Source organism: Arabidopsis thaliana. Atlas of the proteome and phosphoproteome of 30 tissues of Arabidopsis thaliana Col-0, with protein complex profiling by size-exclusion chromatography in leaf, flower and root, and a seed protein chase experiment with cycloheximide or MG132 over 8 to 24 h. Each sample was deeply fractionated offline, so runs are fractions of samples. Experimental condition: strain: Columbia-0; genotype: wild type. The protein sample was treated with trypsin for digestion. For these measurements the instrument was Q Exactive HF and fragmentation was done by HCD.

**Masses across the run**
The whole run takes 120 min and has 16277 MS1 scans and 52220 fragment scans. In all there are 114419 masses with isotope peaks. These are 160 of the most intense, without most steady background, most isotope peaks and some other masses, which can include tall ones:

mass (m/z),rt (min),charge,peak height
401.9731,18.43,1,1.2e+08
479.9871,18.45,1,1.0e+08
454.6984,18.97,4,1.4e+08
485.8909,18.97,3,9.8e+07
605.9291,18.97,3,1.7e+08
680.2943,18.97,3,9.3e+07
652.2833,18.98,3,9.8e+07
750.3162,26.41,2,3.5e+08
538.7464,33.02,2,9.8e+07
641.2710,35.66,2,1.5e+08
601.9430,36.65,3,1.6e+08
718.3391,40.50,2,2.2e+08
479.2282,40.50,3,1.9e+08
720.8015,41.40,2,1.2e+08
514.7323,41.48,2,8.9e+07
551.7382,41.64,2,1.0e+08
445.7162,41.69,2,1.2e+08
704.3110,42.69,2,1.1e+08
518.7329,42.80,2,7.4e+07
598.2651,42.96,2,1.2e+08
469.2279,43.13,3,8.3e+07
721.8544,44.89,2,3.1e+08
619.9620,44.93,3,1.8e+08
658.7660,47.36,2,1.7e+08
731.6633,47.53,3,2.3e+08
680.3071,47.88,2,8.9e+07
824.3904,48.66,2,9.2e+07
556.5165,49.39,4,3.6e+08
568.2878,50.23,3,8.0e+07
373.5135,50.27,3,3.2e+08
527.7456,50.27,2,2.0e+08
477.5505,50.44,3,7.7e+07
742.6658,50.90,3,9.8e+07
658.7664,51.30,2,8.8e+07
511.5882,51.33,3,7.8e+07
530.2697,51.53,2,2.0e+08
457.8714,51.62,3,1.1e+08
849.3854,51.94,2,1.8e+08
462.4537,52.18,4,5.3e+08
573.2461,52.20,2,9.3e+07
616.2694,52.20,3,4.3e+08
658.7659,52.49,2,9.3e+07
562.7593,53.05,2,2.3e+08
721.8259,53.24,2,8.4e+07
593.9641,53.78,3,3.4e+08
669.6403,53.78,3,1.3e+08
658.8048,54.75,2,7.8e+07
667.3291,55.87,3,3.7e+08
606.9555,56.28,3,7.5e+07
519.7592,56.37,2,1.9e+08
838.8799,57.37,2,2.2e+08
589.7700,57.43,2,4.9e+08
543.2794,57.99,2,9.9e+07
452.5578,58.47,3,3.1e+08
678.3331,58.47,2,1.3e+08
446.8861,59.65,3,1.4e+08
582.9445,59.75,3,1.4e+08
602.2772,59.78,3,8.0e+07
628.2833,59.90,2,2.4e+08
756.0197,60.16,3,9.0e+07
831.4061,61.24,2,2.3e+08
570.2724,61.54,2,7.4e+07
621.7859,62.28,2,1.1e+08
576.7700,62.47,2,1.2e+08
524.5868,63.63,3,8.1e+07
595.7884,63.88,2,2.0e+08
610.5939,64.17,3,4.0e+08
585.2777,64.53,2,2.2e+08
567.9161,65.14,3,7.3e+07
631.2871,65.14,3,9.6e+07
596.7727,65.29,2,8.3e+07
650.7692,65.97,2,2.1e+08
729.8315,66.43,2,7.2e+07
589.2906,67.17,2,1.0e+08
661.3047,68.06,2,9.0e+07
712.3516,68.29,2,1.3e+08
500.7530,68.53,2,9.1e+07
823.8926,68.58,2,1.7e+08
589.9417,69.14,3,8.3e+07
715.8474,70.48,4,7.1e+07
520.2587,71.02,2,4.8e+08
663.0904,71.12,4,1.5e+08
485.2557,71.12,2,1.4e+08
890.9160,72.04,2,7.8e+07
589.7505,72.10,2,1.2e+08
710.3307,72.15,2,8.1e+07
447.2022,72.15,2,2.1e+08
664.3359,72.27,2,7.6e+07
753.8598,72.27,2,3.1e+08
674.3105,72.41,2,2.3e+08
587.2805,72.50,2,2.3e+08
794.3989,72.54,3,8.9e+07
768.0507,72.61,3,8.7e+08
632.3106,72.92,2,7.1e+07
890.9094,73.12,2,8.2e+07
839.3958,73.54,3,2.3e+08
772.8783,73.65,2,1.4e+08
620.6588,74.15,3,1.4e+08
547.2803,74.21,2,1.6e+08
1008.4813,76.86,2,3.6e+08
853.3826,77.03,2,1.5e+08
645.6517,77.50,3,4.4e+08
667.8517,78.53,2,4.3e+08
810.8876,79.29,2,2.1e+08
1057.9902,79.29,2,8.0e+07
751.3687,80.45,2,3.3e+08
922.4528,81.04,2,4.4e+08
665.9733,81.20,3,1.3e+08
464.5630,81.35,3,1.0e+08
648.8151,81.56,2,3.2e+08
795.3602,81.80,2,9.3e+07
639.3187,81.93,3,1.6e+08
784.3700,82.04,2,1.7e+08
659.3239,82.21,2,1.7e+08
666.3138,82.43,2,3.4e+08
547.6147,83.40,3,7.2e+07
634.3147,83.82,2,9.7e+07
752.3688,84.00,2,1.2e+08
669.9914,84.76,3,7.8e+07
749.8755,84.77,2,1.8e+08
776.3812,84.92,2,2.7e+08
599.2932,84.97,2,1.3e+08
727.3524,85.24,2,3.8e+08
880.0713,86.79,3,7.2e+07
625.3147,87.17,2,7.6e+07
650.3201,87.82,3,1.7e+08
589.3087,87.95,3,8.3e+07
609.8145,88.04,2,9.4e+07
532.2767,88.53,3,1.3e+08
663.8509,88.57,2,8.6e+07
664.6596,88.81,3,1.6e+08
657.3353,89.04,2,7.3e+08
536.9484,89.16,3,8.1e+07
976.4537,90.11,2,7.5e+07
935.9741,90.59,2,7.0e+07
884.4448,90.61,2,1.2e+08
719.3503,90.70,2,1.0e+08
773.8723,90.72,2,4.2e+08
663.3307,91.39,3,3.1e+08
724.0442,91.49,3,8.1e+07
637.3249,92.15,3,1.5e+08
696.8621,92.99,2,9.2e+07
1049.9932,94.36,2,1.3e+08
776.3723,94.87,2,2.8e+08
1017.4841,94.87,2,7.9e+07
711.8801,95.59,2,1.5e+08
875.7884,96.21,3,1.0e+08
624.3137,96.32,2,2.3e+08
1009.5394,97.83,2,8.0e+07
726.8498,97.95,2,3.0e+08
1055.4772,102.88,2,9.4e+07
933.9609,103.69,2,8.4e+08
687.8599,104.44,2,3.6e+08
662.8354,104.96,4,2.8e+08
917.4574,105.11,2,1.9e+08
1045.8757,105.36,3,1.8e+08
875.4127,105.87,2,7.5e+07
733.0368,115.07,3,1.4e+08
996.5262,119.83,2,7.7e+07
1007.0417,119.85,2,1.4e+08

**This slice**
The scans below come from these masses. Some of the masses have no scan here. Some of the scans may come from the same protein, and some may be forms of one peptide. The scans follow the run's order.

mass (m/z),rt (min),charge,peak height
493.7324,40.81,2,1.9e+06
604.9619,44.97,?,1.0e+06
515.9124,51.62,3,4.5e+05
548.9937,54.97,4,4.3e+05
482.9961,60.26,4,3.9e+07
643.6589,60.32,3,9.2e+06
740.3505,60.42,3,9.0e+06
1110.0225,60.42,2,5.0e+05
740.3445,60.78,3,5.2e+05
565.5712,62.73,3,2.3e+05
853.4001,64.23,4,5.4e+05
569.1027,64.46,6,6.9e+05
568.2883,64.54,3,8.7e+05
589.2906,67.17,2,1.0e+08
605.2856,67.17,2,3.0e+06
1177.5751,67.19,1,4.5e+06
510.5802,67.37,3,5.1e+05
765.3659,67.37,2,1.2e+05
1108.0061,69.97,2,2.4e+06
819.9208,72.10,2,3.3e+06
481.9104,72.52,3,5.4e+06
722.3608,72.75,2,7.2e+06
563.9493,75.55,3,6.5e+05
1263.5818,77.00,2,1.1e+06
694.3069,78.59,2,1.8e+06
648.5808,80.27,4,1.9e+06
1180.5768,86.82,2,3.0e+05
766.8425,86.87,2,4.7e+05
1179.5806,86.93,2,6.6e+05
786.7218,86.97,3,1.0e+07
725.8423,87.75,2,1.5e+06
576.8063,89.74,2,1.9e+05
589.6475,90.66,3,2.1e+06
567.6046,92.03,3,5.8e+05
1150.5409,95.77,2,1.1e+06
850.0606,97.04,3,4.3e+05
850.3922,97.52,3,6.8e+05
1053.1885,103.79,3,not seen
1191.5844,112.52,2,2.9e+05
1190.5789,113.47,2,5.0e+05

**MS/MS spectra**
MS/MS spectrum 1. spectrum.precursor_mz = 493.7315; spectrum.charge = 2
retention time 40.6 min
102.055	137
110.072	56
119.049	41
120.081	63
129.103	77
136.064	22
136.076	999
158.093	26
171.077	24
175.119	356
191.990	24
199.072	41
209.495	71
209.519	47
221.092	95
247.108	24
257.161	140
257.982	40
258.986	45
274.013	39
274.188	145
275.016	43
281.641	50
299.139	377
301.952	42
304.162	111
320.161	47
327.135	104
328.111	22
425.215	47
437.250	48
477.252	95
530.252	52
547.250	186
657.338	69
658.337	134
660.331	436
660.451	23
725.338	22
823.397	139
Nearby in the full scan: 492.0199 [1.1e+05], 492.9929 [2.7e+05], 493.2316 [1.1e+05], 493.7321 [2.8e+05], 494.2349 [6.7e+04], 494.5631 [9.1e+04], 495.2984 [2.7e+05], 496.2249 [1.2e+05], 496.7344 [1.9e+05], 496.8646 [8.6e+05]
Peptide: YYINEER
Confidence in the match: confident, 99%
Other contenders: none in contention
Protein: Protein STRICTOSIDINE SYNTHASE-LIKE 5 (SSL5, Q9CAZ7)
What each peak is: 175.119 [y1]; 304.162 [y2]; 547.250 [y4]; 660.331 [y5]; 823.397 [y6]; 327.135 [b2]; 158.093 [y1-NH3]; 299.139 [a2]; 102.055 [E immonium]; 136.076 [Y immonium]

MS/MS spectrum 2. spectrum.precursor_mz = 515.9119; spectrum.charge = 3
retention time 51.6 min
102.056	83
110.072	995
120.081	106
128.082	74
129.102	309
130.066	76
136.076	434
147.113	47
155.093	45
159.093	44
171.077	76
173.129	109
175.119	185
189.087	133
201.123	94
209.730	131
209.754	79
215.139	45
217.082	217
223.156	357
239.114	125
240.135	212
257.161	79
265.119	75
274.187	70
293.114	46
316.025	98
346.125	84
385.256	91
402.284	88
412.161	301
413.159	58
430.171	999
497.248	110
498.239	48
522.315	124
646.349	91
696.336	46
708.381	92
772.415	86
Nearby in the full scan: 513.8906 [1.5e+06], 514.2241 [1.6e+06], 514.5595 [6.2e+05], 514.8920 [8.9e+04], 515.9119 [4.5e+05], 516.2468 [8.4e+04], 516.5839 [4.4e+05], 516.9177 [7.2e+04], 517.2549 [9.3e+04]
Peptide: ISEEIDVSHVM(ox)DR
Confidence in the match: possible, 45%
Other contenders: none of these - possible, 55%
Protein: hypothetical protein (AT9943_LOCUS3375, A0A7G2DZJ8), if the peptide is right
What each peak is: 175.119 [y1]; 201.123 [b2]; 173.129 [a2]; 346.125 [internal SEE]; 102.056 [E immonium]; 110.072 [H immonium]

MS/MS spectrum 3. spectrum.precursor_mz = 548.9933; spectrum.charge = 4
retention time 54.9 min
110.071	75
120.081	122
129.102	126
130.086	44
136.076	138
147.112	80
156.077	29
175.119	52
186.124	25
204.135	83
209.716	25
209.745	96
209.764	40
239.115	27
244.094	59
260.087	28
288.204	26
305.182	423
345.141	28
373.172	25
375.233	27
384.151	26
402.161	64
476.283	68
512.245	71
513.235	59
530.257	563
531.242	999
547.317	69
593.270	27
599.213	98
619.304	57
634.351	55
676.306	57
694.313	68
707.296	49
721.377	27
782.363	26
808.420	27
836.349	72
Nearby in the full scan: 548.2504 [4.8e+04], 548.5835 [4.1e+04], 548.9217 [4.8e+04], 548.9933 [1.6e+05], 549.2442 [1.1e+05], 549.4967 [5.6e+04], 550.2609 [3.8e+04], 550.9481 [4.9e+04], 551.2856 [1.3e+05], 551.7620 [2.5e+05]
Peptide: MHHDEEDSFSVASSSATSIR
Confidence in the match: probable, 90%
Other contenders: none in contention
Protein: Protein WVD2-like 2 (WDL2, Q9ASW8)
What each peak is: 175.119 [y1]; 288.204 [y2]; 375.233 [y3]; 476.283 [y4]; 547.317 [y5]; 634.351 [y6]; 721.377 [y7]; 808.420 [y8]; 599.213 [b10-H2O^2]; 110.071 [H immonium]; 120.081 [F immonium]

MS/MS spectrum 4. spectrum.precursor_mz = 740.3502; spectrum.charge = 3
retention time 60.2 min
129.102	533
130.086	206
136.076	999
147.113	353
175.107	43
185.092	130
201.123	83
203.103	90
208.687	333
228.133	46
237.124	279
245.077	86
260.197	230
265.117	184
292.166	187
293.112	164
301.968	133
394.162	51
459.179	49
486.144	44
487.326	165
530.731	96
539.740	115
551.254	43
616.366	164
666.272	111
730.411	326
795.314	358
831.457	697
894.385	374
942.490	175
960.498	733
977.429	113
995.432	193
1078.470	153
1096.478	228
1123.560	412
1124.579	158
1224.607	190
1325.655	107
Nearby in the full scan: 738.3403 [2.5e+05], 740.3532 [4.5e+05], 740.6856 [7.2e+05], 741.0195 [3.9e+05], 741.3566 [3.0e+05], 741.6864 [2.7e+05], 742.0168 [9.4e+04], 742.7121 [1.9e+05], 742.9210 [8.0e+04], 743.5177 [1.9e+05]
Peptide: YKGSDDEVTTYETNENIIK
Confidence in the match: confident, 99%
Other contenders: none in contention
Protein: Protein NRT1/ PTR FAMILY 2.11 (NPF2.11, Q9LV10)
What each peak is: 147.113 [y1]; 260.197 [y2]; 487.326 [y4]; 616.366 [y5]; 730.411 [y6]; 831.457 [y7]; 960.498 [y8]; 1123.560 [y9]; 1224.607 [y10]; 1325.655 [y11]; 292.166 [b2]; 666.272 [b6]; 795.314 [b7]; 894.385 [b8]; 995.432 [b9]; 1096.478 [b10]; 129.102 [y1-H2O]; 130.086 [y1-NH3]; 942.490 [y8-H2O]; 977.429 [b9-H2O]; 1078.470 [b10-H2O]; 539.740 [b10-H2O^2]; 175.107 [internal TT-CO]; 185.092 [internal TT-H2O]; 201.123 [internal VT]; 203.103 [internal TT]; 228.133 [internal NI]; 237.124 [internal TY-CO]; 245.077 [internal DE]; 265.117 [internal TY]; 293.112 [internal YE]; 394.162 [internal TYE]; 136.076 [Y immonium]

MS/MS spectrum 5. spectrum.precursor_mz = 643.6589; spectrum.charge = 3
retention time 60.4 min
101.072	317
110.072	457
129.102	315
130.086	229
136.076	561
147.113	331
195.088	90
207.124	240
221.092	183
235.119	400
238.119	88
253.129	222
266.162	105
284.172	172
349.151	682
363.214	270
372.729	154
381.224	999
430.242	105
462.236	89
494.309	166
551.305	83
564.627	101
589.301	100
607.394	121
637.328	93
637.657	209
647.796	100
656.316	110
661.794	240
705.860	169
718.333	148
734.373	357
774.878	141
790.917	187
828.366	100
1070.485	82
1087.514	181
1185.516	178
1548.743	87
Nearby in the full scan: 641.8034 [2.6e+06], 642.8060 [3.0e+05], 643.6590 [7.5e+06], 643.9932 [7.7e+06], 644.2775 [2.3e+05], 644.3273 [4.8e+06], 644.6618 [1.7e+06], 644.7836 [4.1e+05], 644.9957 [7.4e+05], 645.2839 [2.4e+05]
Peptide: YGQLGHGDLEDHLIPHK
Confidence in the match: confident, 99%
Other contenders: none in contention
Protein: Ultraviolet-B receptor UVR8 (UVR8, Q9FN03)
What each peak is: 147.113 [y1]; 284.172 [y2]; 381.224 [y3]; 494.309 [y4]; 607.394 [y5]; 372.729 [y6^2]; 430.242 [y7^2]; 551.305 [y9^2]; 637.328 [y11^2]; 705.860 [y12^2]; 734.373 [y13^2]; 790.917 [y14^2]; 589.301 [y16^3]; 221.092 [b2]; 349.151 [b3]; 462.236 [b4]; 656.316 [b6]; 828.366 [b8]; 1070.485 [b10]; 1185.516 [b11]; 661.794 [b12^2]; 718.333 [b13^2]; 1548.743 [b14]; 774.878 [b14^2]; 129.102 [y1-H2O]; 130.086 [y1-NH3]; 266.162 [y2-H2O]; 363.214 [y3-H2O]; 637.657 [precursor-H2O^3]; 195.088 [internal GH]; 207.124 [internal PH-CO]; 235.119 [internal PH]; 101.072 [Q immonium]; 110.072 [H immonium]; 136.076 [Y immonium]

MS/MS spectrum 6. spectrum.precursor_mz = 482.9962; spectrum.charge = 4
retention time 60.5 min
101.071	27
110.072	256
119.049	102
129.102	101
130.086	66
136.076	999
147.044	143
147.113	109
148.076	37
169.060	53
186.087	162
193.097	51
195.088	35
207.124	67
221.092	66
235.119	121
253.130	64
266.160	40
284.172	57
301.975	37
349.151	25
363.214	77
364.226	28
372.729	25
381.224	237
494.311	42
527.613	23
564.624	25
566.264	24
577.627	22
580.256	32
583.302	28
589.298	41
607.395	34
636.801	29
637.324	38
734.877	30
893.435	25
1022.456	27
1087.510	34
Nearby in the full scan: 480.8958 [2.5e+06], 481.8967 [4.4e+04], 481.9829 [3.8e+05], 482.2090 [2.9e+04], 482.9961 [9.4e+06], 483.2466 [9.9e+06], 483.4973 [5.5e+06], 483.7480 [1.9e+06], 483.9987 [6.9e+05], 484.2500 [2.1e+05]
Same neutral mass as scan 5, at another charge and at about the same time. Shared peaks include that scan's y1, y2, y3, y4, y5, y6^2, y11^2 and y16^3.
Peptide: YGQLGHGDLEDHLIPHK
Confidence in the match: confident, 99%
Other contenders: none in contention
Protein: Ultraviolet-B receptor UVR8 (UVR8, Q9FN03)
What each peak is: 147.113 [y1]; 284.172 [y2]; 381.224 [y3]; 494.311 [y4]; 607.395 [y5]; 372.729 [y6^2]; 637.324 [y11^2]; 527.613 [y14^3]; 589.298 [y16^3]; 221.092 [b2]; 349.151 [b3]; 129.102 [y1-H2O]; 130.086 [y1-NH3]; 266.160 [y2-H2O]; 363.214 [y3-H2O]; 193.097 [a2]; 186.087 [internal GQ]; 195.088 [internal GH]; 207.124 [internal PH-CO]; 235.119 [internal PH]; 101.071 [Q immonium]; 110.072 [H immonium]; 136.076 [Y immonium]

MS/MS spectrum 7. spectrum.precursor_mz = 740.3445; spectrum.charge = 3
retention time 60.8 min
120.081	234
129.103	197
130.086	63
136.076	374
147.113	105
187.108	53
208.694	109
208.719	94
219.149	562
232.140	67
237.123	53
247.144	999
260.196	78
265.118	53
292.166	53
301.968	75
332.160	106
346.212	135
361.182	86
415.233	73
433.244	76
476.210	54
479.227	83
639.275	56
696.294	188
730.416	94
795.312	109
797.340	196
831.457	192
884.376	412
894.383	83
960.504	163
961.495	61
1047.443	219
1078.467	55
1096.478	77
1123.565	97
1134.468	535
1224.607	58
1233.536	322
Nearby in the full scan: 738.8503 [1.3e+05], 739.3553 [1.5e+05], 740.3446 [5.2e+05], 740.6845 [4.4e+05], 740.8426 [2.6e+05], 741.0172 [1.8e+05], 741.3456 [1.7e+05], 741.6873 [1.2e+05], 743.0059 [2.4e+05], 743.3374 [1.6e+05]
The same precursor as scan 4. The peaks in common include scan 4's b10, y1, y2, y6, y7, y8, y9 and y10.
Peptide: YKGSDDEVTTYETNENIIK
Confidence in the match: probable, 90%
Other contenders: none in contention
Protein: Protein NRT1/ PTR FAMILY 2.11 (NPF2.11, Q9LV10)
What each peak is: 147.113 [y1]; 260.196 [y2]; 730.416 [y6]; 831.457 [y7]; 960.504 [y8]; 1123.565 [y9]; 1224.607 [y10]; 292.166 [b2]; 795.312 [b7]; 894.383 [b8]; 1096.478 [b10]; 129.103 [y1-H2O]; 130.086 [y1-NH3]; 332.160 [b3-NH3]; 1078.467 [b10-H2O]; 136.076 [Y immonium]

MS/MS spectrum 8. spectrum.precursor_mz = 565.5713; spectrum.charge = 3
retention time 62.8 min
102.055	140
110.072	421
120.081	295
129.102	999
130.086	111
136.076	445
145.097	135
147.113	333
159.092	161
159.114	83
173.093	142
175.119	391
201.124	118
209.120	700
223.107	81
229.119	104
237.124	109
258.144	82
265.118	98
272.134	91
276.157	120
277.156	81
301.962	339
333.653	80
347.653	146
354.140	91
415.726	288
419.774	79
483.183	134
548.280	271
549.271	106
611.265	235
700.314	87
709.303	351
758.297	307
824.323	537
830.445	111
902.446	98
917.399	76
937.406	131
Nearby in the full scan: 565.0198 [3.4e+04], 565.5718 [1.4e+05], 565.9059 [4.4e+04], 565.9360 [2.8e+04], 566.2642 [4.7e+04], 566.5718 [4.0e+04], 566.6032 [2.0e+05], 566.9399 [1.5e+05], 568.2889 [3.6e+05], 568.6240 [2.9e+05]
Peptide: GVAHDMM(ox)LDC(cam)SWEK
Confidence in the match: probable, 95%
Other contenders: GVAHDM(ox)MLDC(cam)SWEK - unlikely, 5%
The site of the modification is ambiguous.
Protein: hypothetical protein (AT9943_LOCUS20739, A0A7G2FBZ2)
What each peak is under the best match: 147.113 [y1]; 276.157 [y2]; 549.271 [y4]; 709.303 [y5]; 824.323 [y6]; 937.406 [y7]; 611.265 [b6]; 758.297 [b7]; 130.086 [y1-NH3]; 258.144 [y2-H2O]; 223.107 [y3-NH3^2]; 129.102 [a2]; 201.124 [internal LD-CO]; 229.119 [internal LD]; 102.055 [E immonium]; 110.072 [H immonium]; 159.092 [W immonium]

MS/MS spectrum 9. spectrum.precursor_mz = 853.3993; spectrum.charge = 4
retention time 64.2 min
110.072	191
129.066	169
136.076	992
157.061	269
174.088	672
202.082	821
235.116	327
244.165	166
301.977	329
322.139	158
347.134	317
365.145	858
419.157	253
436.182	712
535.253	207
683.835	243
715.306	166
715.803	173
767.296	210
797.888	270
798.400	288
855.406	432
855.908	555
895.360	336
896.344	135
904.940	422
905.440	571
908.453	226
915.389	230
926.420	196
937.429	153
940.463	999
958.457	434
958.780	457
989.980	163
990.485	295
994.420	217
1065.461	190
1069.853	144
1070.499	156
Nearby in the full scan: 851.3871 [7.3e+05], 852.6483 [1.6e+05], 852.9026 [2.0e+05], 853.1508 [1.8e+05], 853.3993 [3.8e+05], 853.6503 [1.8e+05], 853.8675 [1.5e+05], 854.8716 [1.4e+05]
Peptide: NSYAVPHNESSDQVAVDIDYHHNM(ox)LASHLK with an M+3 precursor
Confidence in the match: likely, 75%
Other contenders: NSYAVPHN(deam)ESSDQVAVDIDYHHNM(ox)LASHLK with an M+2 precursor - unlikely, 10%; none of these - unlikely, 15%
Either deamidation, or the instrument picked a heavier isotope.
Protein: Eukaryotic translation initiation factor 3 subunit F (TIF3F1, O04202)
What each peak is under the best match: 683.835 [y11^2]; 797.888 [y13^2]; 855.406 [y14^2]; 904.940 [y15^2]; 940.463 [y16^2]; 989.980 [y17^2]; 958.457 [y25^3]; 202.082 [b2]; 365.145 [b3]; 436.182 [b4]; 535.253 [b5]; 715.306 [b13^2]; 347.134 [b3-H2O]; 419.157 [b4-NH3]; 994.420 [b9-H2O]; 174.088 [a2]; 235.116 [internal PH]; 322.139 [internal SYA]; 110.072 [H immonium]; 136.076 [Y immonium]; 715.803 [b13^2 13C]; 855.908 [y14^2 13C]; 905.440 [y15^2 13C]; 990.485 [y17^2 13C]

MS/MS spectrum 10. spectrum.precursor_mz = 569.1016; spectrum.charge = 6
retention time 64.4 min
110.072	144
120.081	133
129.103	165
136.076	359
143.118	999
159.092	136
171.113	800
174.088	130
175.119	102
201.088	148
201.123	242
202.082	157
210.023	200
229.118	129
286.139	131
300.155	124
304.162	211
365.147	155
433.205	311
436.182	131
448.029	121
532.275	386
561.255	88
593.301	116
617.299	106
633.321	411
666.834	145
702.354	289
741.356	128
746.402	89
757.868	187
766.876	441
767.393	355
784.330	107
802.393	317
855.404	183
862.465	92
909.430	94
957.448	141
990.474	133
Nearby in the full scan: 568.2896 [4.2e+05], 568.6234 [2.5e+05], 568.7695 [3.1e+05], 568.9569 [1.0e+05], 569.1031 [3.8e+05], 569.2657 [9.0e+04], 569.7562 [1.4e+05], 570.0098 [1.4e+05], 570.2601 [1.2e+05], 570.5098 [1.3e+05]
Peptide: NSYAVPHNESSDQVAVDIDYHHNM(ox)LASHLK with an M+2 precursor
Confidence in the match: possible, 50%
Other contenders: NSYAVPHN(deam)ESSDQVAVDIDYHHNM(ox)LASHLK with an M+1 precursor - unlikely, 10%; none of these - possible, 40%
Either deamidation, or the instrument picked a heavier isotope.
Protein: Eukaryotic translation initiation factor 3 subunit F (TIF3F1, O04202), if the peptide is right
What each peak is under the best match: 741.356 [y12^2]; 532.275 [y13^3]; 855.404 [y14^2]; 202.082 [b2]; 365.147 [b3]; 436.182 [b4]; 129.103 [y1-H2O]; 593.301 [y10-H2O^2]; 433.205 [b8-H2O^2]; 174.088 [a2]; 286.139 [internal AVD]; 110.072 [H immonium]; 136.076 [Y immonium]

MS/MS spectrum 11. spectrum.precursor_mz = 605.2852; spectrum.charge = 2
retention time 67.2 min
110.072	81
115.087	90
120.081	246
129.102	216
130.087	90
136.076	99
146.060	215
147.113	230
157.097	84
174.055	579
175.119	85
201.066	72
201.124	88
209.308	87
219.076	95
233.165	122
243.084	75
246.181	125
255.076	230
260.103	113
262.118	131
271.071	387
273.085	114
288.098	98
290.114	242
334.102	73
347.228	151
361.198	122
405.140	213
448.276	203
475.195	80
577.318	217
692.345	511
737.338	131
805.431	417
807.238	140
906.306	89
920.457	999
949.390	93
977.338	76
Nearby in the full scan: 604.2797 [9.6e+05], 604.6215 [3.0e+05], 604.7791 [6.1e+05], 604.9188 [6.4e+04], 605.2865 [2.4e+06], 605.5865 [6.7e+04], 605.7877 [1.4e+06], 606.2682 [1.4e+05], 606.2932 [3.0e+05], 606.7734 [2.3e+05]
Peptide: AW(diox)DLDETTVK
Confidence in the match: probable, 90%
Other contenders: none in contention
Protein: Cupin type-1 domain-containing protein (At2g28680, A0A178VNT7)
What each peak is: 147.113 [y1]; 246.181 [y2]; 347.228 [y3]; 448.276 [y4]; 577.318 [y5]; 692.345 [y6]; 805.431 [y7]; 920.457 [y8]; 290.114 [b2]; 405.140 [b3]; 129.102 [y1-H2O]; 130.087 [y1-NH3]; 262.118 [a2]; 201.124 [internal TV]; 334.102 [internal W(diox)D]

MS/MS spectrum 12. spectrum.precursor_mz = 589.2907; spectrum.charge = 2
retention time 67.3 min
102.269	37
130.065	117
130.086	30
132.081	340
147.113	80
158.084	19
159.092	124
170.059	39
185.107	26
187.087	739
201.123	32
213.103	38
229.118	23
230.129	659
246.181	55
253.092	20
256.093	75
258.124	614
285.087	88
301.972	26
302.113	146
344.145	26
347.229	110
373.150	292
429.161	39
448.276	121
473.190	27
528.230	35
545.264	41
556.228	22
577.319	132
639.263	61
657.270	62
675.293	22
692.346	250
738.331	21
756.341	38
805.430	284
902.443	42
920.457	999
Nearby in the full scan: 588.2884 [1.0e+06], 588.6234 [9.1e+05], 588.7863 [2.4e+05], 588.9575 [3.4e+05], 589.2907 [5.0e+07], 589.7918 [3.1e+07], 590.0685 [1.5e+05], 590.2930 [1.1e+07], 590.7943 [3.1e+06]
Compared with scan 11, this peptide measures about 31.99 Da lighter. Shared peaks include scan 11's y1, y2, y3, y4, y5, y6, y7 and y8. Moved by the same mass: that scan's b2 to 258.124, b3 to 373.150.
Peptide: AWDLDETTVK
Confidence in the match: confident, 99%
Other contenders: none in contention
Protein: Cupin type-1 domain-containing protein (At2g28680, A0A178VNT7)
What each peak is: 147.113 [y1]; 246.181 [y2]; 347.229 [y3]; 448.276 [y4]; 577.319 [y5]; 692.346 [y6]; 805.430 [y7]; 920.457 [y8]; 258.124 [b2]; 373.150 [b3]; 130.086 [y1-NH3]; 902.443 [y8-H2O]; 230.129 [a2]; 201.123 [internal TV]; 229.118 [internal DL]; 302.113 [internal WD]; 344.145 [internal DLD]; 473.190 [internal DLDE]; 159.092 [W immonium]

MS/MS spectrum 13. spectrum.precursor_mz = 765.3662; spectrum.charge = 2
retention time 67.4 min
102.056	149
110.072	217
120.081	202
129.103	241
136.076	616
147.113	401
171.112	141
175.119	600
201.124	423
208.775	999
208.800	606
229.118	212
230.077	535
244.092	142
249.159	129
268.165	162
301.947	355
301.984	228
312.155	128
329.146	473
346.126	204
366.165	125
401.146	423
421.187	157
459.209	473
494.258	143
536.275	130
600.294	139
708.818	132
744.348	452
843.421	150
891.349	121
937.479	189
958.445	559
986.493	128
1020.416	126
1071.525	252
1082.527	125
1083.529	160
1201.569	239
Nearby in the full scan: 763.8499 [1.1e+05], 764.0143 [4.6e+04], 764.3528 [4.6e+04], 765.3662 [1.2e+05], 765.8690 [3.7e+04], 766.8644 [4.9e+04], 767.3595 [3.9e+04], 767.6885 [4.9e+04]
Peptide: ISEEIDVSHVMDR
Confidence in the match: confident, 99%
Other contenders: none in contention
Protein: hypothetical protein (AT9943_LOCUS3375, A0A7G2DZJ8)
What each peak is: 175.119 [y1]; 421.187 [y3]; 744.348 [y6]; 843.421 [y7]; 958.445 [y8]; 1071.525 [y9]; 708.818 [y12^2]; 201.124 [b2]; 459.209 [b4]; 312.155 [b3-H2O]; 346.126 [internal SEE]; 102.056 [E immonium]; 110.072 [H immonium]

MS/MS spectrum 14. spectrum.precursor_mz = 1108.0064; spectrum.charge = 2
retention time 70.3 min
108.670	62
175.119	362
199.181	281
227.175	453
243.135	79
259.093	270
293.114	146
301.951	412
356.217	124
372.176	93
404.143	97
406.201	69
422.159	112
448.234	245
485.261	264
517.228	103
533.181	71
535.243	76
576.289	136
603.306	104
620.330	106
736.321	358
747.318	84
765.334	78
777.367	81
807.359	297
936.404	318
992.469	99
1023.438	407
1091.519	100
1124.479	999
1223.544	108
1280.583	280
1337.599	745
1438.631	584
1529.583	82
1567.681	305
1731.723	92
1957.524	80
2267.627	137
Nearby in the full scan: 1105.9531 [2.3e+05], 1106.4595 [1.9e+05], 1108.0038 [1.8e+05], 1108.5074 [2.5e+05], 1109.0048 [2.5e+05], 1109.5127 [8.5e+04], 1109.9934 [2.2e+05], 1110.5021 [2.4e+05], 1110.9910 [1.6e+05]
Peptide: LLEEYETGGVTSEAC(cam)QC(cam)IR
Confidence in the match: confident, 99%
Other contenders: none in contention
Protein: MA3 DOMAIN-CONTAINING TRANSLATION REGULATORY FACTOR 1 (MRF1, Q94BR1)
What each peak is: 175.119 [y1]; 448.234 [y3]; 576.289 [y4]; 736.321 [y5]; 807.359 [y6]; 936.404 [y7]; 1023.438 [y8]; 1124.479 [y9]; 1223.544 [y10]; 1280.583 [y11]; 1337.599 [y12]; 1438.631 [y13]; 1567.681 [y14]; 227.175 [b2]; 356.217 [b3]; 485.261 [b4]; 777.367 [b6]; 992.469 [b9]; 1091.519 [b10]; 199.181 [a2]; 243.135 [internal LE]; 259.093 [internal EE]; 293.114 [internal EY]; 372.176 [internal LEE]; 404.143 [internal EEY-H2O]; 422.159 [internal EEY]; 535.243 [internal LEEY]

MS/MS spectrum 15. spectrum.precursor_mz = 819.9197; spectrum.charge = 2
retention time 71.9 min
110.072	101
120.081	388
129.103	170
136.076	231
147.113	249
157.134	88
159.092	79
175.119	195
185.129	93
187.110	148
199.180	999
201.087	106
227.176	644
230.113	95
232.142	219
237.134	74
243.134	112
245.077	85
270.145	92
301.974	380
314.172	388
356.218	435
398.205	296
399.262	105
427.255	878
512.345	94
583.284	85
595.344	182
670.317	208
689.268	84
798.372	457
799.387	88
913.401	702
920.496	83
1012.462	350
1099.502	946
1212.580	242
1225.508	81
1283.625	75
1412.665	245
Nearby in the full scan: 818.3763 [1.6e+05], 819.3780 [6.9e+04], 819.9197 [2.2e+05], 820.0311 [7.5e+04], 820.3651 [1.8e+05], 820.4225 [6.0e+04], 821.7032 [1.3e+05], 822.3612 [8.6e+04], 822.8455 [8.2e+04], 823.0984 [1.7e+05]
Peptide: IIEALSVDGASGQHIE
Confidence in the match: confident, 99%
Other contenders: none in contention
Protein: Ultraviolet-B receptor UVR8 (UVR8, Q9FN03)
What each peak is: 398.205 [y3]; 583.284 [y5]; 670.317 [y6]; 798.372 [y8]; 913.401 [y9]; 1012.462 [y10]; 1099.502 [y11]; 1212.580 [y12]; 1283.625 [y13]; 1412.665 [y14]; 227.176 [b2]; 356.218 [b3]; 427.255 [b4]; 243.134 [y2-H2O]; 199.180 [a2]; 399.262 [a4]; 157.134 [internal AL-CO]; 185.129 [internal AL]; 187.110 [internal SV]; 201.087 [internal EA]; 314.172 [internal IEA]; 110.072 [H immonium]

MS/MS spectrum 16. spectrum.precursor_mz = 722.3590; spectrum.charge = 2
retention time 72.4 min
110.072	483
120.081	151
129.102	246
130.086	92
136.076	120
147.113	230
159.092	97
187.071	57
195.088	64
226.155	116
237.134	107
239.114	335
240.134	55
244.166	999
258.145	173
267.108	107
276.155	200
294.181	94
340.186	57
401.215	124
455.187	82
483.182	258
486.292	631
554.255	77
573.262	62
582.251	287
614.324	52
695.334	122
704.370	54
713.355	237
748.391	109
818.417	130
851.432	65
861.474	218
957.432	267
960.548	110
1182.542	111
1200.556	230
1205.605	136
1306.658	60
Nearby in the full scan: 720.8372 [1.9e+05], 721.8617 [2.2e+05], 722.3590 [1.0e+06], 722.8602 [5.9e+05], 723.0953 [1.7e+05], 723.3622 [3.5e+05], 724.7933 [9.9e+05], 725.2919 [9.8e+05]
Peptide: HTAADLLEYADPK
Confidence in the match: probable, 90%
Other contenders: none in contention
Protein: Glucose-methanol-choline oxidoreductase N-terminal domain-containing protein (At1g12570, A0A178W4G2)
What each peak is: 147.113 [y1]; 244.166 [y2]; 1205.605 [y11]; 1306.658 [y12]; 239.114 [b2]; 851.432 [b8]; 1200.556 [b11]; 129.102 [y1-H2O]; 130.086 [y1-NH3]; 226.155 [y2-H2O]; 704.370 [b7-H2O]; 1182.542 [b11-H2O]; 713.355 [precursor-H2O^2]; 187.071 [internal AD]; 110.072 [H immonium]; 136.076 [Y immonium]
Likely co-fragmented peptide: TDEHVLFDPIEK, 2+, precursor 721.86. Ions: 276.155 [y2]; 483.182 [b4]; 486.292 [y4]; 582.251 [b5]; 695.334 [b6]; 748.391 [y6]; 861.474 [y7]; 957.432 [b8]

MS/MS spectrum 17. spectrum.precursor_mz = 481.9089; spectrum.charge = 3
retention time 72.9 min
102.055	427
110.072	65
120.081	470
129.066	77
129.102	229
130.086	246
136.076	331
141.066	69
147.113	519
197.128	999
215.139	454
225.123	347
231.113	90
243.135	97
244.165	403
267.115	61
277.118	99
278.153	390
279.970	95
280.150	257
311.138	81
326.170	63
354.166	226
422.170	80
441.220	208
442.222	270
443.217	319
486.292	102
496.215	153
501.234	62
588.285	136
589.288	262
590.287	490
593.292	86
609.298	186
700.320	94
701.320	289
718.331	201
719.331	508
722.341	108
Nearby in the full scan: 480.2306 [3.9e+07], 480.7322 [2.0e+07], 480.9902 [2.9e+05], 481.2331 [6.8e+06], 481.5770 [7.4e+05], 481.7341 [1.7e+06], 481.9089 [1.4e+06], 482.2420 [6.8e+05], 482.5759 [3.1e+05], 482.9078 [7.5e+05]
Peptide: HTAADLLEYADPK
Confidence in the match: confident, 99%
Other contenders: none in contention
Protein: Glucose-methanol-choline oxidoreductase N-terminal domain-containing protein (At1g12570, A0A178W4G2)
What each peak is: 147.113 [y1]; 244.165 [y2]; 593.292 [y5]; 722.341 [y6]; 496.215 [b5]; 609.298 [b6]; 129.102 [y1-H2O]; 130.086 [y1-NH3]; 102.055 [E immonium]; 110.072 [H immonium]; 136.076 [Y immonium]

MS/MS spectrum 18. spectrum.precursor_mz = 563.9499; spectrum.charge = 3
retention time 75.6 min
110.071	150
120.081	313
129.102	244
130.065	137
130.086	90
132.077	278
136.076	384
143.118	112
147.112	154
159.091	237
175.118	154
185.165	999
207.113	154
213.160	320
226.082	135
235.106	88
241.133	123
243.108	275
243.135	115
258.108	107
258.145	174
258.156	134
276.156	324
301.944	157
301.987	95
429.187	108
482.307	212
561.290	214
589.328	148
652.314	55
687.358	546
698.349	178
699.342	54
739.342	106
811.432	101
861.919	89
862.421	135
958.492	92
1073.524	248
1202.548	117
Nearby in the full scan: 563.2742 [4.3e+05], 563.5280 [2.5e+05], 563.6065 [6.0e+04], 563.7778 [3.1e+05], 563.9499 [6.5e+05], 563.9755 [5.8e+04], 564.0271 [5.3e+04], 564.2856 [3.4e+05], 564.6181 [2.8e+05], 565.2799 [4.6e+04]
Peptide: VLSSTEN(deam)FIHGLDEK
Confidence in the match: confident, 98%
Other contenders: none in contention
Protein: ATP-citrate synthase alpha chain protein 3 (ACLA-3, O80526)
What each peak is: 147.112 [y1]; 276.156 [y2]; 561.290 [y5]; 698.349 [y6]; 811.432 [y7]; 958.492 [y8]; 1073.524 [y9]; 1202.548 [y10]; 652.314 [y11^2]; 739.342 [y13^2]; 213.160 [b2]; 129.102 [y1-H2O]; 130.086 [y1-NH3]; 258.145 [y2-H2O]; 699.342 [b13-NH3^2]; 185.165 [a2]; 110.071 [H immonium]; 120.081 [F immonium]

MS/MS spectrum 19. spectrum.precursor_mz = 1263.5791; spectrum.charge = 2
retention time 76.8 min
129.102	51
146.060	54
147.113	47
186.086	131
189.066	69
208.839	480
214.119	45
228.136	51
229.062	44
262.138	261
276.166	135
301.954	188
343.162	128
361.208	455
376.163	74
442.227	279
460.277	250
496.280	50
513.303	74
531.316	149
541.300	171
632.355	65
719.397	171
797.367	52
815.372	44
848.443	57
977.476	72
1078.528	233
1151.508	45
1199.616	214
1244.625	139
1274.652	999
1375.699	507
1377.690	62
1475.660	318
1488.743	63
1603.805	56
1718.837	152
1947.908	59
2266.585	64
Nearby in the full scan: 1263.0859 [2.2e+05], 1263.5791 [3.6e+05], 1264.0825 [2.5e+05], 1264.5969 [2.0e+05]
Peptide: not identified

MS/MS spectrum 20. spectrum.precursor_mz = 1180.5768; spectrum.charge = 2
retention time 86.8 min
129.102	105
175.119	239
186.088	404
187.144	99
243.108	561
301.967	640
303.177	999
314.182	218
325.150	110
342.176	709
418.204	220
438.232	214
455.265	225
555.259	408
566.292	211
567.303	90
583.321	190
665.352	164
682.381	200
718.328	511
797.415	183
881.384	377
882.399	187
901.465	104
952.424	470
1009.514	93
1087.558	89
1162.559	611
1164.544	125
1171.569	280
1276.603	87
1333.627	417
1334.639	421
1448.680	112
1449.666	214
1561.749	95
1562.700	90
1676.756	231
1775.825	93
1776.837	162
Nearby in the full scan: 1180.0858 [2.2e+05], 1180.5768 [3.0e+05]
Peptide: NAGVLQVDLDGNPIAYYHDQR with an M+2 precursor
Confidence in the match: confident, 99%
Other contenders: none in contention
Protein: Protein STRICTOSIDINE SYNTHASE-LIKE 5 (SSL5, Q9CAZ7)
What each peak is: 175.119 [y1]; 303.177 [y2]; 418.204 [y3]; 555.259 [y4]; 718.328 [y5]; 881.384 [y6]; 952.424 [y7]; 1162.559 [y9]; 1276.603 [y10]; 1333.627 [y11]; 1448.680 [y12]; 1561.749 [y13]; 1676.756 [y14]; 1775.825 [y15]; 186.088 [b2]; 243.108 [b3]; 342.176 [b4]; 455.265 [b5]; 583.321 [b6]; 682.381 [b7]; 797.415 [b8]; 325.150 [b4-NH3]; 438.232 [b5-NH3]; 566.292 [b6-NH3]; 665.352 [b7-NH3]; 314.182 [a4]; 1334.639 [y11 13C]; 1776.837 [y15 13C]

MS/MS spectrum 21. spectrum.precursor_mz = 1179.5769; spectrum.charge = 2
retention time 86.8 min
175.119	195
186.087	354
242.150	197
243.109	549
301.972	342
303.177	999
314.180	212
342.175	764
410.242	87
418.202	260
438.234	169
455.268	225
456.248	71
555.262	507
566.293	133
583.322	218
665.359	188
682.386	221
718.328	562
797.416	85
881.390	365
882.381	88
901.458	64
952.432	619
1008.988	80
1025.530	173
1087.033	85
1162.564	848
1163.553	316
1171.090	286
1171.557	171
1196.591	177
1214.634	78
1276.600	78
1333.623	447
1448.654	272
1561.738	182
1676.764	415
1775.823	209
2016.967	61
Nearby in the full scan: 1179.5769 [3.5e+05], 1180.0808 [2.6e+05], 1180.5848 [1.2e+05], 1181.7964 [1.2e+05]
Peptide: NAGVLQVDLDGNPIAYYHDQR
Confidence in the match: confident, 99%
Other contenders: none in contention
Protein: Protein STRICTOSIDINE SYNTHASE-LIKE 5 (SSL5, Q9CAZ7)
What each peak is: 175.119 [y1]; 303.177 [y2]; 418.202 [y3]; 555.262 [y4]; 718.328 [y5]; 881.390 [y6]; 952.432 [y7]; 1162.564 [y9]; 1276.600 [y10]; 1333.623 [y11]; 1448.654 [y12]; 1561.738 [y13]; 1676.764 [y14]; 1775.823 [y15]; 2016.967 [y17]; 1008.988 [y17^2]; 1087.033 [y19^2]; 186.087 [b2]; 243.109 [b3]; 342.175 [b4]; 455.268 [b5]; 583.322 [b6]; 682.386 [b7]; 797.416 [b8]; 1025.530 [b10]; 1196.591 [b12]; 438.234 [b5-NH3]; 566.293 [b6-NH3]; 665.359 [b7-NH3]; 314.180 [a4]; 242.150 [internal LQ]; 456.248 [internal LQVD]

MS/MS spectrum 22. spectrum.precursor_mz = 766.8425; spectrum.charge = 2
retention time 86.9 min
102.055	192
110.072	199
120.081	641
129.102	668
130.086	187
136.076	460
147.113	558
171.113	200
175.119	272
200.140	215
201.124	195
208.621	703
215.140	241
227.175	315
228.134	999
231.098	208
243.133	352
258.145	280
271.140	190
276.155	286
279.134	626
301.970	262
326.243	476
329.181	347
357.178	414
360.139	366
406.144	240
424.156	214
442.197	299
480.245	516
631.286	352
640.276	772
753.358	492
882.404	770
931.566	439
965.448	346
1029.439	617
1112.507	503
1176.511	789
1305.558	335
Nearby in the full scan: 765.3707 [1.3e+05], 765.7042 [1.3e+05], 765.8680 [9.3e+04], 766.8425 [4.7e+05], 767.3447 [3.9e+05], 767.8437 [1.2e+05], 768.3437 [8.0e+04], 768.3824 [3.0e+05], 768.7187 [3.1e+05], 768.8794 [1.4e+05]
Peptide: GGIEFM(ox)ELC(cam)GFEK
Confidence in the match: confident, 99%
Other contenders: none in contention
Protein: ubiquitinyl hydrolase 1 (AT9943_LOCUS350, A0A7G2DRW9)
What each peak is: 147.113 [y1]; 276.155 [y2]; 480.245 [y4]; 640.276 [y5]; 753.358 [y6]; 882.404 [y7]; 1029.439 [y8]; 1176.511 [y9]; 1305.558 [y10]; 228.134 [b3]; 357.178 [b4]; 129.102 [y1-H2O]; 130.086 [y1-NH3]; 258.145 [y2-H2O]; 1112.507 [y9-CH4SO]; 200.140 [a3]; 329.181 [a4]; 171.113 [internal GI]; 215.140 [internal IE-CO]; 243.133 [internal IE]; 406.144 [internal EFM(ox)-H2O]; 424.156 [internal EFM(ox)]; 102.055 [E immonium]; 120.081 [F immonium]

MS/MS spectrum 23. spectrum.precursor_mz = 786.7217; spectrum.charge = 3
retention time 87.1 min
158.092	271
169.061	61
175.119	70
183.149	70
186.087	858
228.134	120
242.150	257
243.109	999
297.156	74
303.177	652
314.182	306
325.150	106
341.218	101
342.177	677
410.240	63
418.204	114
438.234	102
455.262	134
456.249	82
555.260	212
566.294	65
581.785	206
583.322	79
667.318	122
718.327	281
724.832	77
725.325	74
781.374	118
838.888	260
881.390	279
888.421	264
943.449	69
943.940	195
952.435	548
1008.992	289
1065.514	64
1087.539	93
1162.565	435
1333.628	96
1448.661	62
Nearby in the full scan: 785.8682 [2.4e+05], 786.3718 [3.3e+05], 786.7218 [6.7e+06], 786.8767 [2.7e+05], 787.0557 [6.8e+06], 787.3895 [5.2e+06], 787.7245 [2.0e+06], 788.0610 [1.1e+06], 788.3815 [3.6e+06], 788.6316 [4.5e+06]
The same neutral mass as scan 21, in a different charge state and at about the same time. Recurring here: that scan's y4, y5, y6, y7, y9, y11, y12 and y17^2.
Peptide: NAGVLQVDLDGNPIAYYHDQR
Confidence in the match: confident, 99%
Other contenders: none in contention
Protein: Protein STRICTOSIDINE SYNTHASE-LIKE 5 (SSL5, Q9CAZ7)
What each peak is: 175.119 [y1]; 303.177 [y2]; 418.204 [y3]; 555.260 [y4]; 718.327 [y5]; 881.390 [y6]; 952.435 [y7]; 1065.514 [y8]; 1162.565 [y9]; 581.785 [y9^2]; 1333.628 [y11]; 667.318 [y11^2]; 1448.661 [y12]; 724.832 [y12^2]; 781.374 [y13^2]; 838.888 [y14^2]; 888.421 [y15^2]; 1008.992 [y17^2]; 186.087 [b2]; 243.109 [b3]; 342.177 [b4]; 455.262 [b5]; 583.322 [b6]; 943.449 [y16-H2O^2]; 943.940 [y16-NH3^2]; 169.061 [b2-NH3]; 325.150 [b4-NH3]; 438.234 [b5-NH3]; 566.294 [b6-NH3]; 158.092 [a2]; 314.182 [a4]; 228.134 [internal QV]; 242.150 [internal LQ]; 341.218 [internal VLQ]; 456.249 [internal LQVD]

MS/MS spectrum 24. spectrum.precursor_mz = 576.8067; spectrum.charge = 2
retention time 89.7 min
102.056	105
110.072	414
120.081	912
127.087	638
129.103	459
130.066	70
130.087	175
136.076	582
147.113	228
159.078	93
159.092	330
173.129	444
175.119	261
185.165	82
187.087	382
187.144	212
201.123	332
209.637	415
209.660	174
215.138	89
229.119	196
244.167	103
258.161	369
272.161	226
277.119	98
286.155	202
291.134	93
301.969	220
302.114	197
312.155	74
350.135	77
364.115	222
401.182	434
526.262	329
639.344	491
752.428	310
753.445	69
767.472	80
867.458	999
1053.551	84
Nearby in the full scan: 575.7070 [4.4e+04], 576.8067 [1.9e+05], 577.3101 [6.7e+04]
Peptide: VWDILTYSR
Confidence in the match: confident, 99%
Other contenders: none in contention
Protein: Nuclear pore complex protein NUP160 (NUP160, Q9C811)
What each peak is: 175.119 [y1]; 526.262 [y4]; 639.344 [y5]; 752.428 [y6]; 867.458 [y7]; 286.155 [b2]; 401.182 [b3]; 258.161 [a2]; 136.076 [Y immonium]; 159.092 [W immonium]

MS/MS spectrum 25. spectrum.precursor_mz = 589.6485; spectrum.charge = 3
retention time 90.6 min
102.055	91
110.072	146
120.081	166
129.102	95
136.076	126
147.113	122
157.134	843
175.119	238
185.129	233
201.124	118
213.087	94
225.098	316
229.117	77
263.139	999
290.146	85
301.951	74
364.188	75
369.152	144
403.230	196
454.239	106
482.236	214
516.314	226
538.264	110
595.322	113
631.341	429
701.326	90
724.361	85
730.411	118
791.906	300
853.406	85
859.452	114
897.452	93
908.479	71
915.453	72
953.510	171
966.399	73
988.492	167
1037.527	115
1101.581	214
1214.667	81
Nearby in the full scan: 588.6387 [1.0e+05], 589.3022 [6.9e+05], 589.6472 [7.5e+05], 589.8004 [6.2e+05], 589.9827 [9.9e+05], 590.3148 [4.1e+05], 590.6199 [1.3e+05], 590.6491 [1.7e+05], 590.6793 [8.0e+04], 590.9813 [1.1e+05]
Peptide: ALGSSHLLEEVDLIDR
Confidence in the match: confident, 99%
Other contenders: none in contention
Protein: hypothetical protein (AT9943_LOCUS3375, A0A7G2DZJ8)
What each peak is: 175.119 [y1]; 290.146 [y2]; 403.230 [y3]; 516.314 [y4]; 631.341 [y5]; 730.411 [y6]; 859.452 [y7]; 988.492 [y8]; 1101.581 [y9]; 1214.667 [y10]; 791.906 [y14^2]; 185.129 [b2]; 908.479 [b9]; 1037.527 [b10]; 157.134 [a2]; 201.124 [internal EV-CO]; 225.098 [internal SH]; 229.117 [internal EV]; 369.152 [internal GSSH]; 102.055 [E immonium]; 110.072 [H immonium]

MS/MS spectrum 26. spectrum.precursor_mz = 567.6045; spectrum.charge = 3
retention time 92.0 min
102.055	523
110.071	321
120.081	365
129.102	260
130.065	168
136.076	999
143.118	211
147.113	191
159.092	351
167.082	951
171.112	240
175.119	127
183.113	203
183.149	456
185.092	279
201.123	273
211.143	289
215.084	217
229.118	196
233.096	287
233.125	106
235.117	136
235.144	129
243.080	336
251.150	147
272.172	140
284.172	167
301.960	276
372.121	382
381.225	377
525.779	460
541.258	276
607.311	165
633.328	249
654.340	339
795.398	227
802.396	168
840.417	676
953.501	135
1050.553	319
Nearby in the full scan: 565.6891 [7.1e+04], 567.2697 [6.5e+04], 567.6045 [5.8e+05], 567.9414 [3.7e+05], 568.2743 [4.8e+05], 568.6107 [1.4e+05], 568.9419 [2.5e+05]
Peptide: unassigned
A peptide near this m/z would explain some peaks: EMEVYPIWLC(cam)PHK, 3+, precursor 567.94. Ions: 147.113 [y1]; 284.172 [y2]; 381.225 [y3]; 541.258 [y4]; 654.340 [y5]; 840.417 [y6]; 953.501 [y7]; 1050.553 [y8]

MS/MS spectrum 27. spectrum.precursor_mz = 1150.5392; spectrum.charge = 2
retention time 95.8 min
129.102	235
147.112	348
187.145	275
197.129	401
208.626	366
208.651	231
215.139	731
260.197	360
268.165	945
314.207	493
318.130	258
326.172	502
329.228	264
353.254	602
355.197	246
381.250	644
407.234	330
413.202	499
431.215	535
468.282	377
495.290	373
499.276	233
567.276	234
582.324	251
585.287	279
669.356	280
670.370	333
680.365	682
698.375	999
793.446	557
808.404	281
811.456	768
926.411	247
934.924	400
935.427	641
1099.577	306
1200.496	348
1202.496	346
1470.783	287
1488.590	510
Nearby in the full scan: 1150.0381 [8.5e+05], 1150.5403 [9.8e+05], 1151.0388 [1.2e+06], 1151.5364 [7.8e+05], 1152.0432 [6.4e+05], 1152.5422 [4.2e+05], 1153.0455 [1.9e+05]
Peptide: none found

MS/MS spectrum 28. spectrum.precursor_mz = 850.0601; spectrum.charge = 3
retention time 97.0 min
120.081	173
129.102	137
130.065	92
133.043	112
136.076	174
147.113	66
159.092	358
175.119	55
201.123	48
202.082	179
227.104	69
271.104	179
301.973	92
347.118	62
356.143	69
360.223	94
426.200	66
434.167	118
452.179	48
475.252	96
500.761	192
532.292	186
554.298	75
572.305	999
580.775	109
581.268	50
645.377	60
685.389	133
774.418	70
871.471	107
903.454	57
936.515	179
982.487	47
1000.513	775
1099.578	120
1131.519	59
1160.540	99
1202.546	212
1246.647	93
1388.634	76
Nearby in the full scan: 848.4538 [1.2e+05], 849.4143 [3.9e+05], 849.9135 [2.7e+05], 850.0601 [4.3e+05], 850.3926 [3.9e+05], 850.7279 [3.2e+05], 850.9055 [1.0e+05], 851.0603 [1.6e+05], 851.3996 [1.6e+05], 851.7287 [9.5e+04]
Peptide: KVYGGDGGSYFAWC(cam)PEELPM(ox)LR
Confidence in the match: probable, 90%
Other contenders: none in contention
Protein: Cupin type-1 domain-containing protein (At2g28680, A0A178VNT7)
What each peak is: 175.119 [y1]; 532.292 [y4]; 645.377 [y5]; 774.418 [y6]; 903.454 [y7]; 1000.513 [y8]; 500.761 [y8^2]; 1160.540 [y9]; 580.775 [y9^2]; 1131.519 [b11]; 1202.546 [b12]; 1388.634 [b13]; 936.515 [y8-CH4SO]; 202.082 [internal GGS]; 227.104 [internal PE]; 347.118 [internal WC(cam)]; 356.143 [internal PEE]; 120.081 [F immonium]; 133.043 [C(cam) immonium]; 136.076 [Y immonium]; 159.092 [W immonium]

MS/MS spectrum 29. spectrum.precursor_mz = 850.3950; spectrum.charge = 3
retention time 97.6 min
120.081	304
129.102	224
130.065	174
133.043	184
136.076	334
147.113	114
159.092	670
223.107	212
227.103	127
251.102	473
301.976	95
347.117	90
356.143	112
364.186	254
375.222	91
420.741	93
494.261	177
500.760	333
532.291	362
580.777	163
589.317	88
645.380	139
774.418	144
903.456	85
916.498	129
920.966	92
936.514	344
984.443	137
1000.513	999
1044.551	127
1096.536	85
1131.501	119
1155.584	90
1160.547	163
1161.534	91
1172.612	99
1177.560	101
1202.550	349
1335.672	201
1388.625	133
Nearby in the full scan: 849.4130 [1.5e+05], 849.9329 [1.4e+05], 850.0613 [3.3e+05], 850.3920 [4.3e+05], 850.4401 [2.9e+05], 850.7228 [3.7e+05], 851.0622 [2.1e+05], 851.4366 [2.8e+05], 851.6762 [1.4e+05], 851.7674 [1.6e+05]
Peptide: KVYGGDGGSYFAWC(cam)PEELPM(ox)LR with an M+1 precursor
Confidence in the match: probable, 90%
Other contenders: none in contention
Protein: Cupin type-1 domain-containing protein (At2g28680, A0A178VNT7)
What each peak is: 532.291 [y4]; 645.380 [y5]; 774.418 [y6]; 903.456 [y7]; 1000.513 [y8]; 500.760 [y8^2]; 1160.547 [y9]; 580.777 [y9^2]; 984.443 [b10]; 1131.501 [b11]; 1202.550 [b12]; 1388.625 [b13]; 936.514 [y8-CH4SO]; 223.107 [internal SY-CO]; 227.103 [internal PE]; 251.102 [internal SY]; 347.117 [internal WC(cam)]; 356.143 [internal PEE]; 120.081 [F immonium]; 133.043 [C(cam) immonium]; 136.076 [Y immonium]; 159.092 [W immonium]

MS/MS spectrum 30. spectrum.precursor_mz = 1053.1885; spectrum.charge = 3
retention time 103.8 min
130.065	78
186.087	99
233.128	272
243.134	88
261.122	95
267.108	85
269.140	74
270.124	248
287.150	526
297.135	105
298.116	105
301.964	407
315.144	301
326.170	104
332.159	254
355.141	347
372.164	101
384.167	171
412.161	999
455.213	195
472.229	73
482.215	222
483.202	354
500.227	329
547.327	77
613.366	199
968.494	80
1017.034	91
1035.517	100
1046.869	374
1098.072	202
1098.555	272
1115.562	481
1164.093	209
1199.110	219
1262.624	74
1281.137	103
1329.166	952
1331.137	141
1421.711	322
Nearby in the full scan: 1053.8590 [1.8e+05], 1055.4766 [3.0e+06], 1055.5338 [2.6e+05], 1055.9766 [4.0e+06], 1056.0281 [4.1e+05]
Peptide: QWGGAPYAMYYESITGRPIISSDEIVPR with an M+1 precursor
Confidence in the match: possible, 60%
Other contenders: none of these - possible, 40%
Protein: Nuclear pore complex protein NUP160 (NUP160, Q9C811), if the peptide is right
What each peak is: 613.366 [y5]; 1098.072 [y19^2]; 1199.110 [y21^2]; 1329.166 [y23^2]; 1421.711 [y26^2]; 315.144 [b2]; 372.164 [b3]; 500.227 [b5]; 297.135 [b2-H2O]; 298.116 [b2-NH3]; 355.141 [b3-NH3]; 412.161 [b4-NH3]; 482.215 [b5-H2O]; 483.202 [b5-NH3]; 287.150 [a2]; 472.229 [a5]; 186.087 [internal GGA]; 233.128 [internal PY-CO]; 243.134 [internal EI]; 261.122 [internal PY]; 332.159 [internal APY]

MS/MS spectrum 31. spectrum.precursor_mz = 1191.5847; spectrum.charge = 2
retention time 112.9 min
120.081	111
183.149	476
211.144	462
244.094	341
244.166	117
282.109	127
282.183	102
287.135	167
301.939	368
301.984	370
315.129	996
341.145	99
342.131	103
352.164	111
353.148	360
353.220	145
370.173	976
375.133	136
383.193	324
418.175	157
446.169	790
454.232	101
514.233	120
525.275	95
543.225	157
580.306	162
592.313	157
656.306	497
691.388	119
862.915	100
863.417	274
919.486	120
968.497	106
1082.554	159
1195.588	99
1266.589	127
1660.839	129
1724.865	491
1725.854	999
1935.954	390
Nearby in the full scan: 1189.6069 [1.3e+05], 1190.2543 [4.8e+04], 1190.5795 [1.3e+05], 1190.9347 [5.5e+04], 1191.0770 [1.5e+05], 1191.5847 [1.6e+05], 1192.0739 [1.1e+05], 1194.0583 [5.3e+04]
Peptide: GADAMPIPEDSTLYDLVQM(ox)GIK with an M+2 precursor
Confidence in the match: probable, 90%
Other contenders: none in contention
Protein: Small ribosomal subunit protein mS29 (At1g16870, A0A654EAI6)
What each peak is: 592.313 [y5]; 691.388 [y6]; 919.486 [y8]; 1082.554 [y9]; 1724.865 [y15]; 862.915 [y15^2]; 244.094 [b3]; 315.129 [b4]; 446.169 [b5]; 543.225 [b6]; 656.306 [b7]; 1660.839 [y15-CH4SO]; 287.135 [a4]; 418.175 [a5]; 342.131 [internal PED]; 863.417 [y15^2 13C]; 1725.854 [y15 13C]

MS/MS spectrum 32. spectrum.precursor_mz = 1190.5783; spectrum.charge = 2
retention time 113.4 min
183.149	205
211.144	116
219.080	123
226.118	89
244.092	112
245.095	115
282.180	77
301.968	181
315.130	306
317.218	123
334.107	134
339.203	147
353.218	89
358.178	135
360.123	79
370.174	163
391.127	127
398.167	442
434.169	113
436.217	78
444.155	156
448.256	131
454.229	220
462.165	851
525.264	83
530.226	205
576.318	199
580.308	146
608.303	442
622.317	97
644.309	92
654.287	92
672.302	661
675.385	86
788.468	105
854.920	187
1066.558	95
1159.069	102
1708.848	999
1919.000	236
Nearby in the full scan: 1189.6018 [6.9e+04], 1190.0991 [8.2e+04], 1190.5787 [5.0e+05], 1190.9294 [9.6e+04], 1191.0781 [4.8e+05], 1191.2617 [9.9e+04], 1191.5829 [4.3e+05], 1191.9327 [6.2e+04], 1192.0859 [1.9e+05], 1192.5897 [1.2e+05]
Peptide: GADAM(ox)PIPEDSTLYDLVQMGIK
Confidence in the match: probable, 90%
Other contenders: none in contention
Protein: Small ribosomal subunit protein mS29 (At1g16870, A0A654EAI6)
What each peak is: 317.218 [y3]; 448.256 [y4]; 576.318 [y5]; 675.385 [y6]; 788.468 [y7]; 1066.558 [y9]; 1708.848 [y15]; 854.920 [y15^2]; 244.092 [b3]; 315.130 [b4]; 462.165 [b5]; 672.302 [b7]; 398.167 [b5-CH4SO]; 444.155 [b5-H2O]; 608.303 [b7-CH4SO]; 654.287 [b7-H2O]; 434.169 [a5]; 644.309 [a7]; 183.149 [internal PI-CO]; 211.144 [internal PI]; 219.080 [internal AM(ox)]; 245.095 [internal M(ox)P]; 334.107 [internal DAM(ox)]; 358.178 [internal M(ox)PI]

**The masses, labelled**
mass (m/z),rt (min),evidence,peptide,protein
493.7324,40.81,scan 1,YYINEER,SSL5
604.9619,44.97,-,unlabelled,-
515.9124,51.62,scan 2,ISEEIDVSHVM(ox)DR (only a guess),"hypothetical protein (A0A7G2DZJ8), if the peptide is right"
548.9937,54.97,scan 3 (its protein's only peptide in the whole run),MHHDEEDSFSVASSSATSIR,WDL2 (rests on one peptide)
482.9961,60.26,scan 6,YGQLGHGDLEDHLIPHK,UVR8
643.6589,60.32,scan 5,YGQLGHGDLEDHLIPHK,UVR8
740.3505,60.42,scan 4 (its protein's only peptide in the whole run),YKGSDDEVTTYETNENIIK,NPF2.11 (rests on one peptide)
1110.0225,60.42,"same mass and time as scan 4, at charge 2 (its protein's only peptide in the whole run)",YKGSDDEVTTYETNENIIK,NPF2.11 (rests on one peptide)
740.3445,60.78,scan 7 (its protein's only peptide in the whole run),YKGSDDEVTTYETNENIIK,NPF2.11 (rests on one peptide)
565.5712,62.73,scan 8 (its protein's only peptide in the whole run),GVAHDMM(ox)LDC(cam)SWEK (site uncertain),hypothetical protein (A0A7G2FBZ2) (rests on one peptide)
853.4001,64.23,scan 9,NSYAVPHNESSDQVAVDIDYHHNM(ox)LASHLK with an M+3 precursor (uncertain),TIF3F1
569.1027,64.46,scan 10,NSYAVPHNESSDQVAVDIDYHHNM(ox)LASHLK with an M+2 precursor (only a guess),"TIF3F1, if the peptide is right"
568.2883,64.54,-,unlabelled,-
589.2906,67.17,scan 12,AWDLDETTVK,Cupin type-1 domain-containing protein (A0A178VNT7)
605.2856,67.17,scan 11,AW(diox)DLDETTVK,Cupin type-1 domain-containing protein (A0A178VNT7)
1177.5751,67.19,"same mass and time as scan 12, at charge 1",AWDLDETTVK,Cupin type-1 domain-containing protein (A0A178VNT7)
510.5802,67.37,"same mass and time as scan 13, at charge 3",ISEEIDVSHVMDR,hypothetical protein (A0A7G2DZJ8)
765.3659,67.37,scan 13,ISEEIDVSHVMDR,hypothetical protein (A0A7G2DZJ8)
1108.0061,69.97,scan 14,LLEEYETGGVTSEAC(cam)QC(cam)IR,MRF1
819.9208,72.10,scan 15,IIEALSVDGASGQHIE,UVR8
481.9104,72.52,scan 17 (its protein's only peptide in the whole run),HTAADLLEYADPK,Glucose-methanol-choline oxidoreductase N-terminal domain-containing protein (A0A178W4G2) (rests on one peptide)
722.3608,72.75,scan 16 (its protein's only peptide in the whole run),HTAADLLEYADPK,Glucose-methanol-choline oxidoreductase N-terminal domain-containing protein (A0A178W4G2) (rests on one peptide)
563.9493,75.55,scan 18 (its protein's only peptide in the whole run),VLSSTEN(deam)FIHGLDEK,ACLA-3 (rests on one peptide)
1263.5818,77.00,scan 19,unlabelled,-
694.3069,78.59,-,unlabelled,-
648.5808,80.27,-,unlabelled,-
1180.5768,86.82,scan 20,NAGVLQVDLDGNPIAYYHDQR with an M+2 precursor,SSL5
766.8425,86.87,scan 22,GGIEFM(ox)ELC(cam)GFEK,ubiquitinyl hydrolase 1 (A0A7G2DRW9)
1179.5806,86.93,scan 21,NAGVLQVDLDGNPIAYYHDQR,SSL5
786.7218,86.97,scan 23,NAGVLQVDLDGNPIAYYHDQR,SSL5
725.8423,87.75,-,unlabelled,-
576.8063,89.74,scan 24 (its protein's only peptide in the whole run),VWDILTYSR,NUP160 (rests on one peptide)
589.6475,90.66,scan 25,ALGSSHLLEEVDLIDR,hypothetical protein (A0A7G2DZJ8)
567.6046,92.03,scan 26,unlabelled,-
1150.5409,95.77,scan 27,unlabelled,-
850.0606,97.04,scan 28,KVYGGDGGSYFAWC(cam)PEELPM(ox)LR,Cupin type-1 domain-containing protein (A0A178VNT7)
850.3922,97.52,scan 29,KVYGGDGGSYFAWC(cam)PEELPM(ox)LR with an M+1 precursor,Cupin type-1 domain-containing protein (A0A178VNT7)
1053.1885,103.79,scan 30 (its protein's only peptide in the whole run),QWGGAPYAMYYESITGRPIISSDEIVPR with an M+1 precursor (uncertain),"NUP160, if the peptide is right (rests on one peptide)"
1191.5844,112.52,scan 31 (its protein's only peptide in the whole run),GADAMPIPEDSTLYDLVQM(ox)GIK with an M+2 precursor,Small ribosomal subunit protein mS29 (A0A654EAI6) (rests on one peptide)
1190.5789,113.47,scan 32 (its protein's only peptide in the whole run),GADAM(ox)PIPEDSTLYDLVQMGIK,Small ribosomal subunit protein mS29 (A0A654EAI6) (rests on one peptide)

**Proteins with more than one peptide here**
- Scans 1, 20, 21 and 23: 2 peptides of Protein STRICTOSIDINE SYNTHASE-LIKE 5 (SSL5, Q9CAZ7). These scans cover residues 243-249 and 312-332 of its 371 residues.
- Scans 5, 6 and 15: 2 peptides of Ultraviolet-B receptor UVR8 (UVR8, Q9FN03). These scans cover residues 253-269 and 373-388 of its 440 residues.
- Scans 11, 12, 28 and 29: 2 peptides of Cupin type-1 domain-containing protein (At2g28680, A0A178VNT7). These scans cover residues 12-33 and 148-157 of its 356 residues.
- Scans 13 and 25: 2 peptides of hypothetical protein (AT9943_LOCUS3375, A0A7G2DZJ8). These scans cover residues 54-66 and 126-141 of its 764 residues. Scan 2 may belong here too.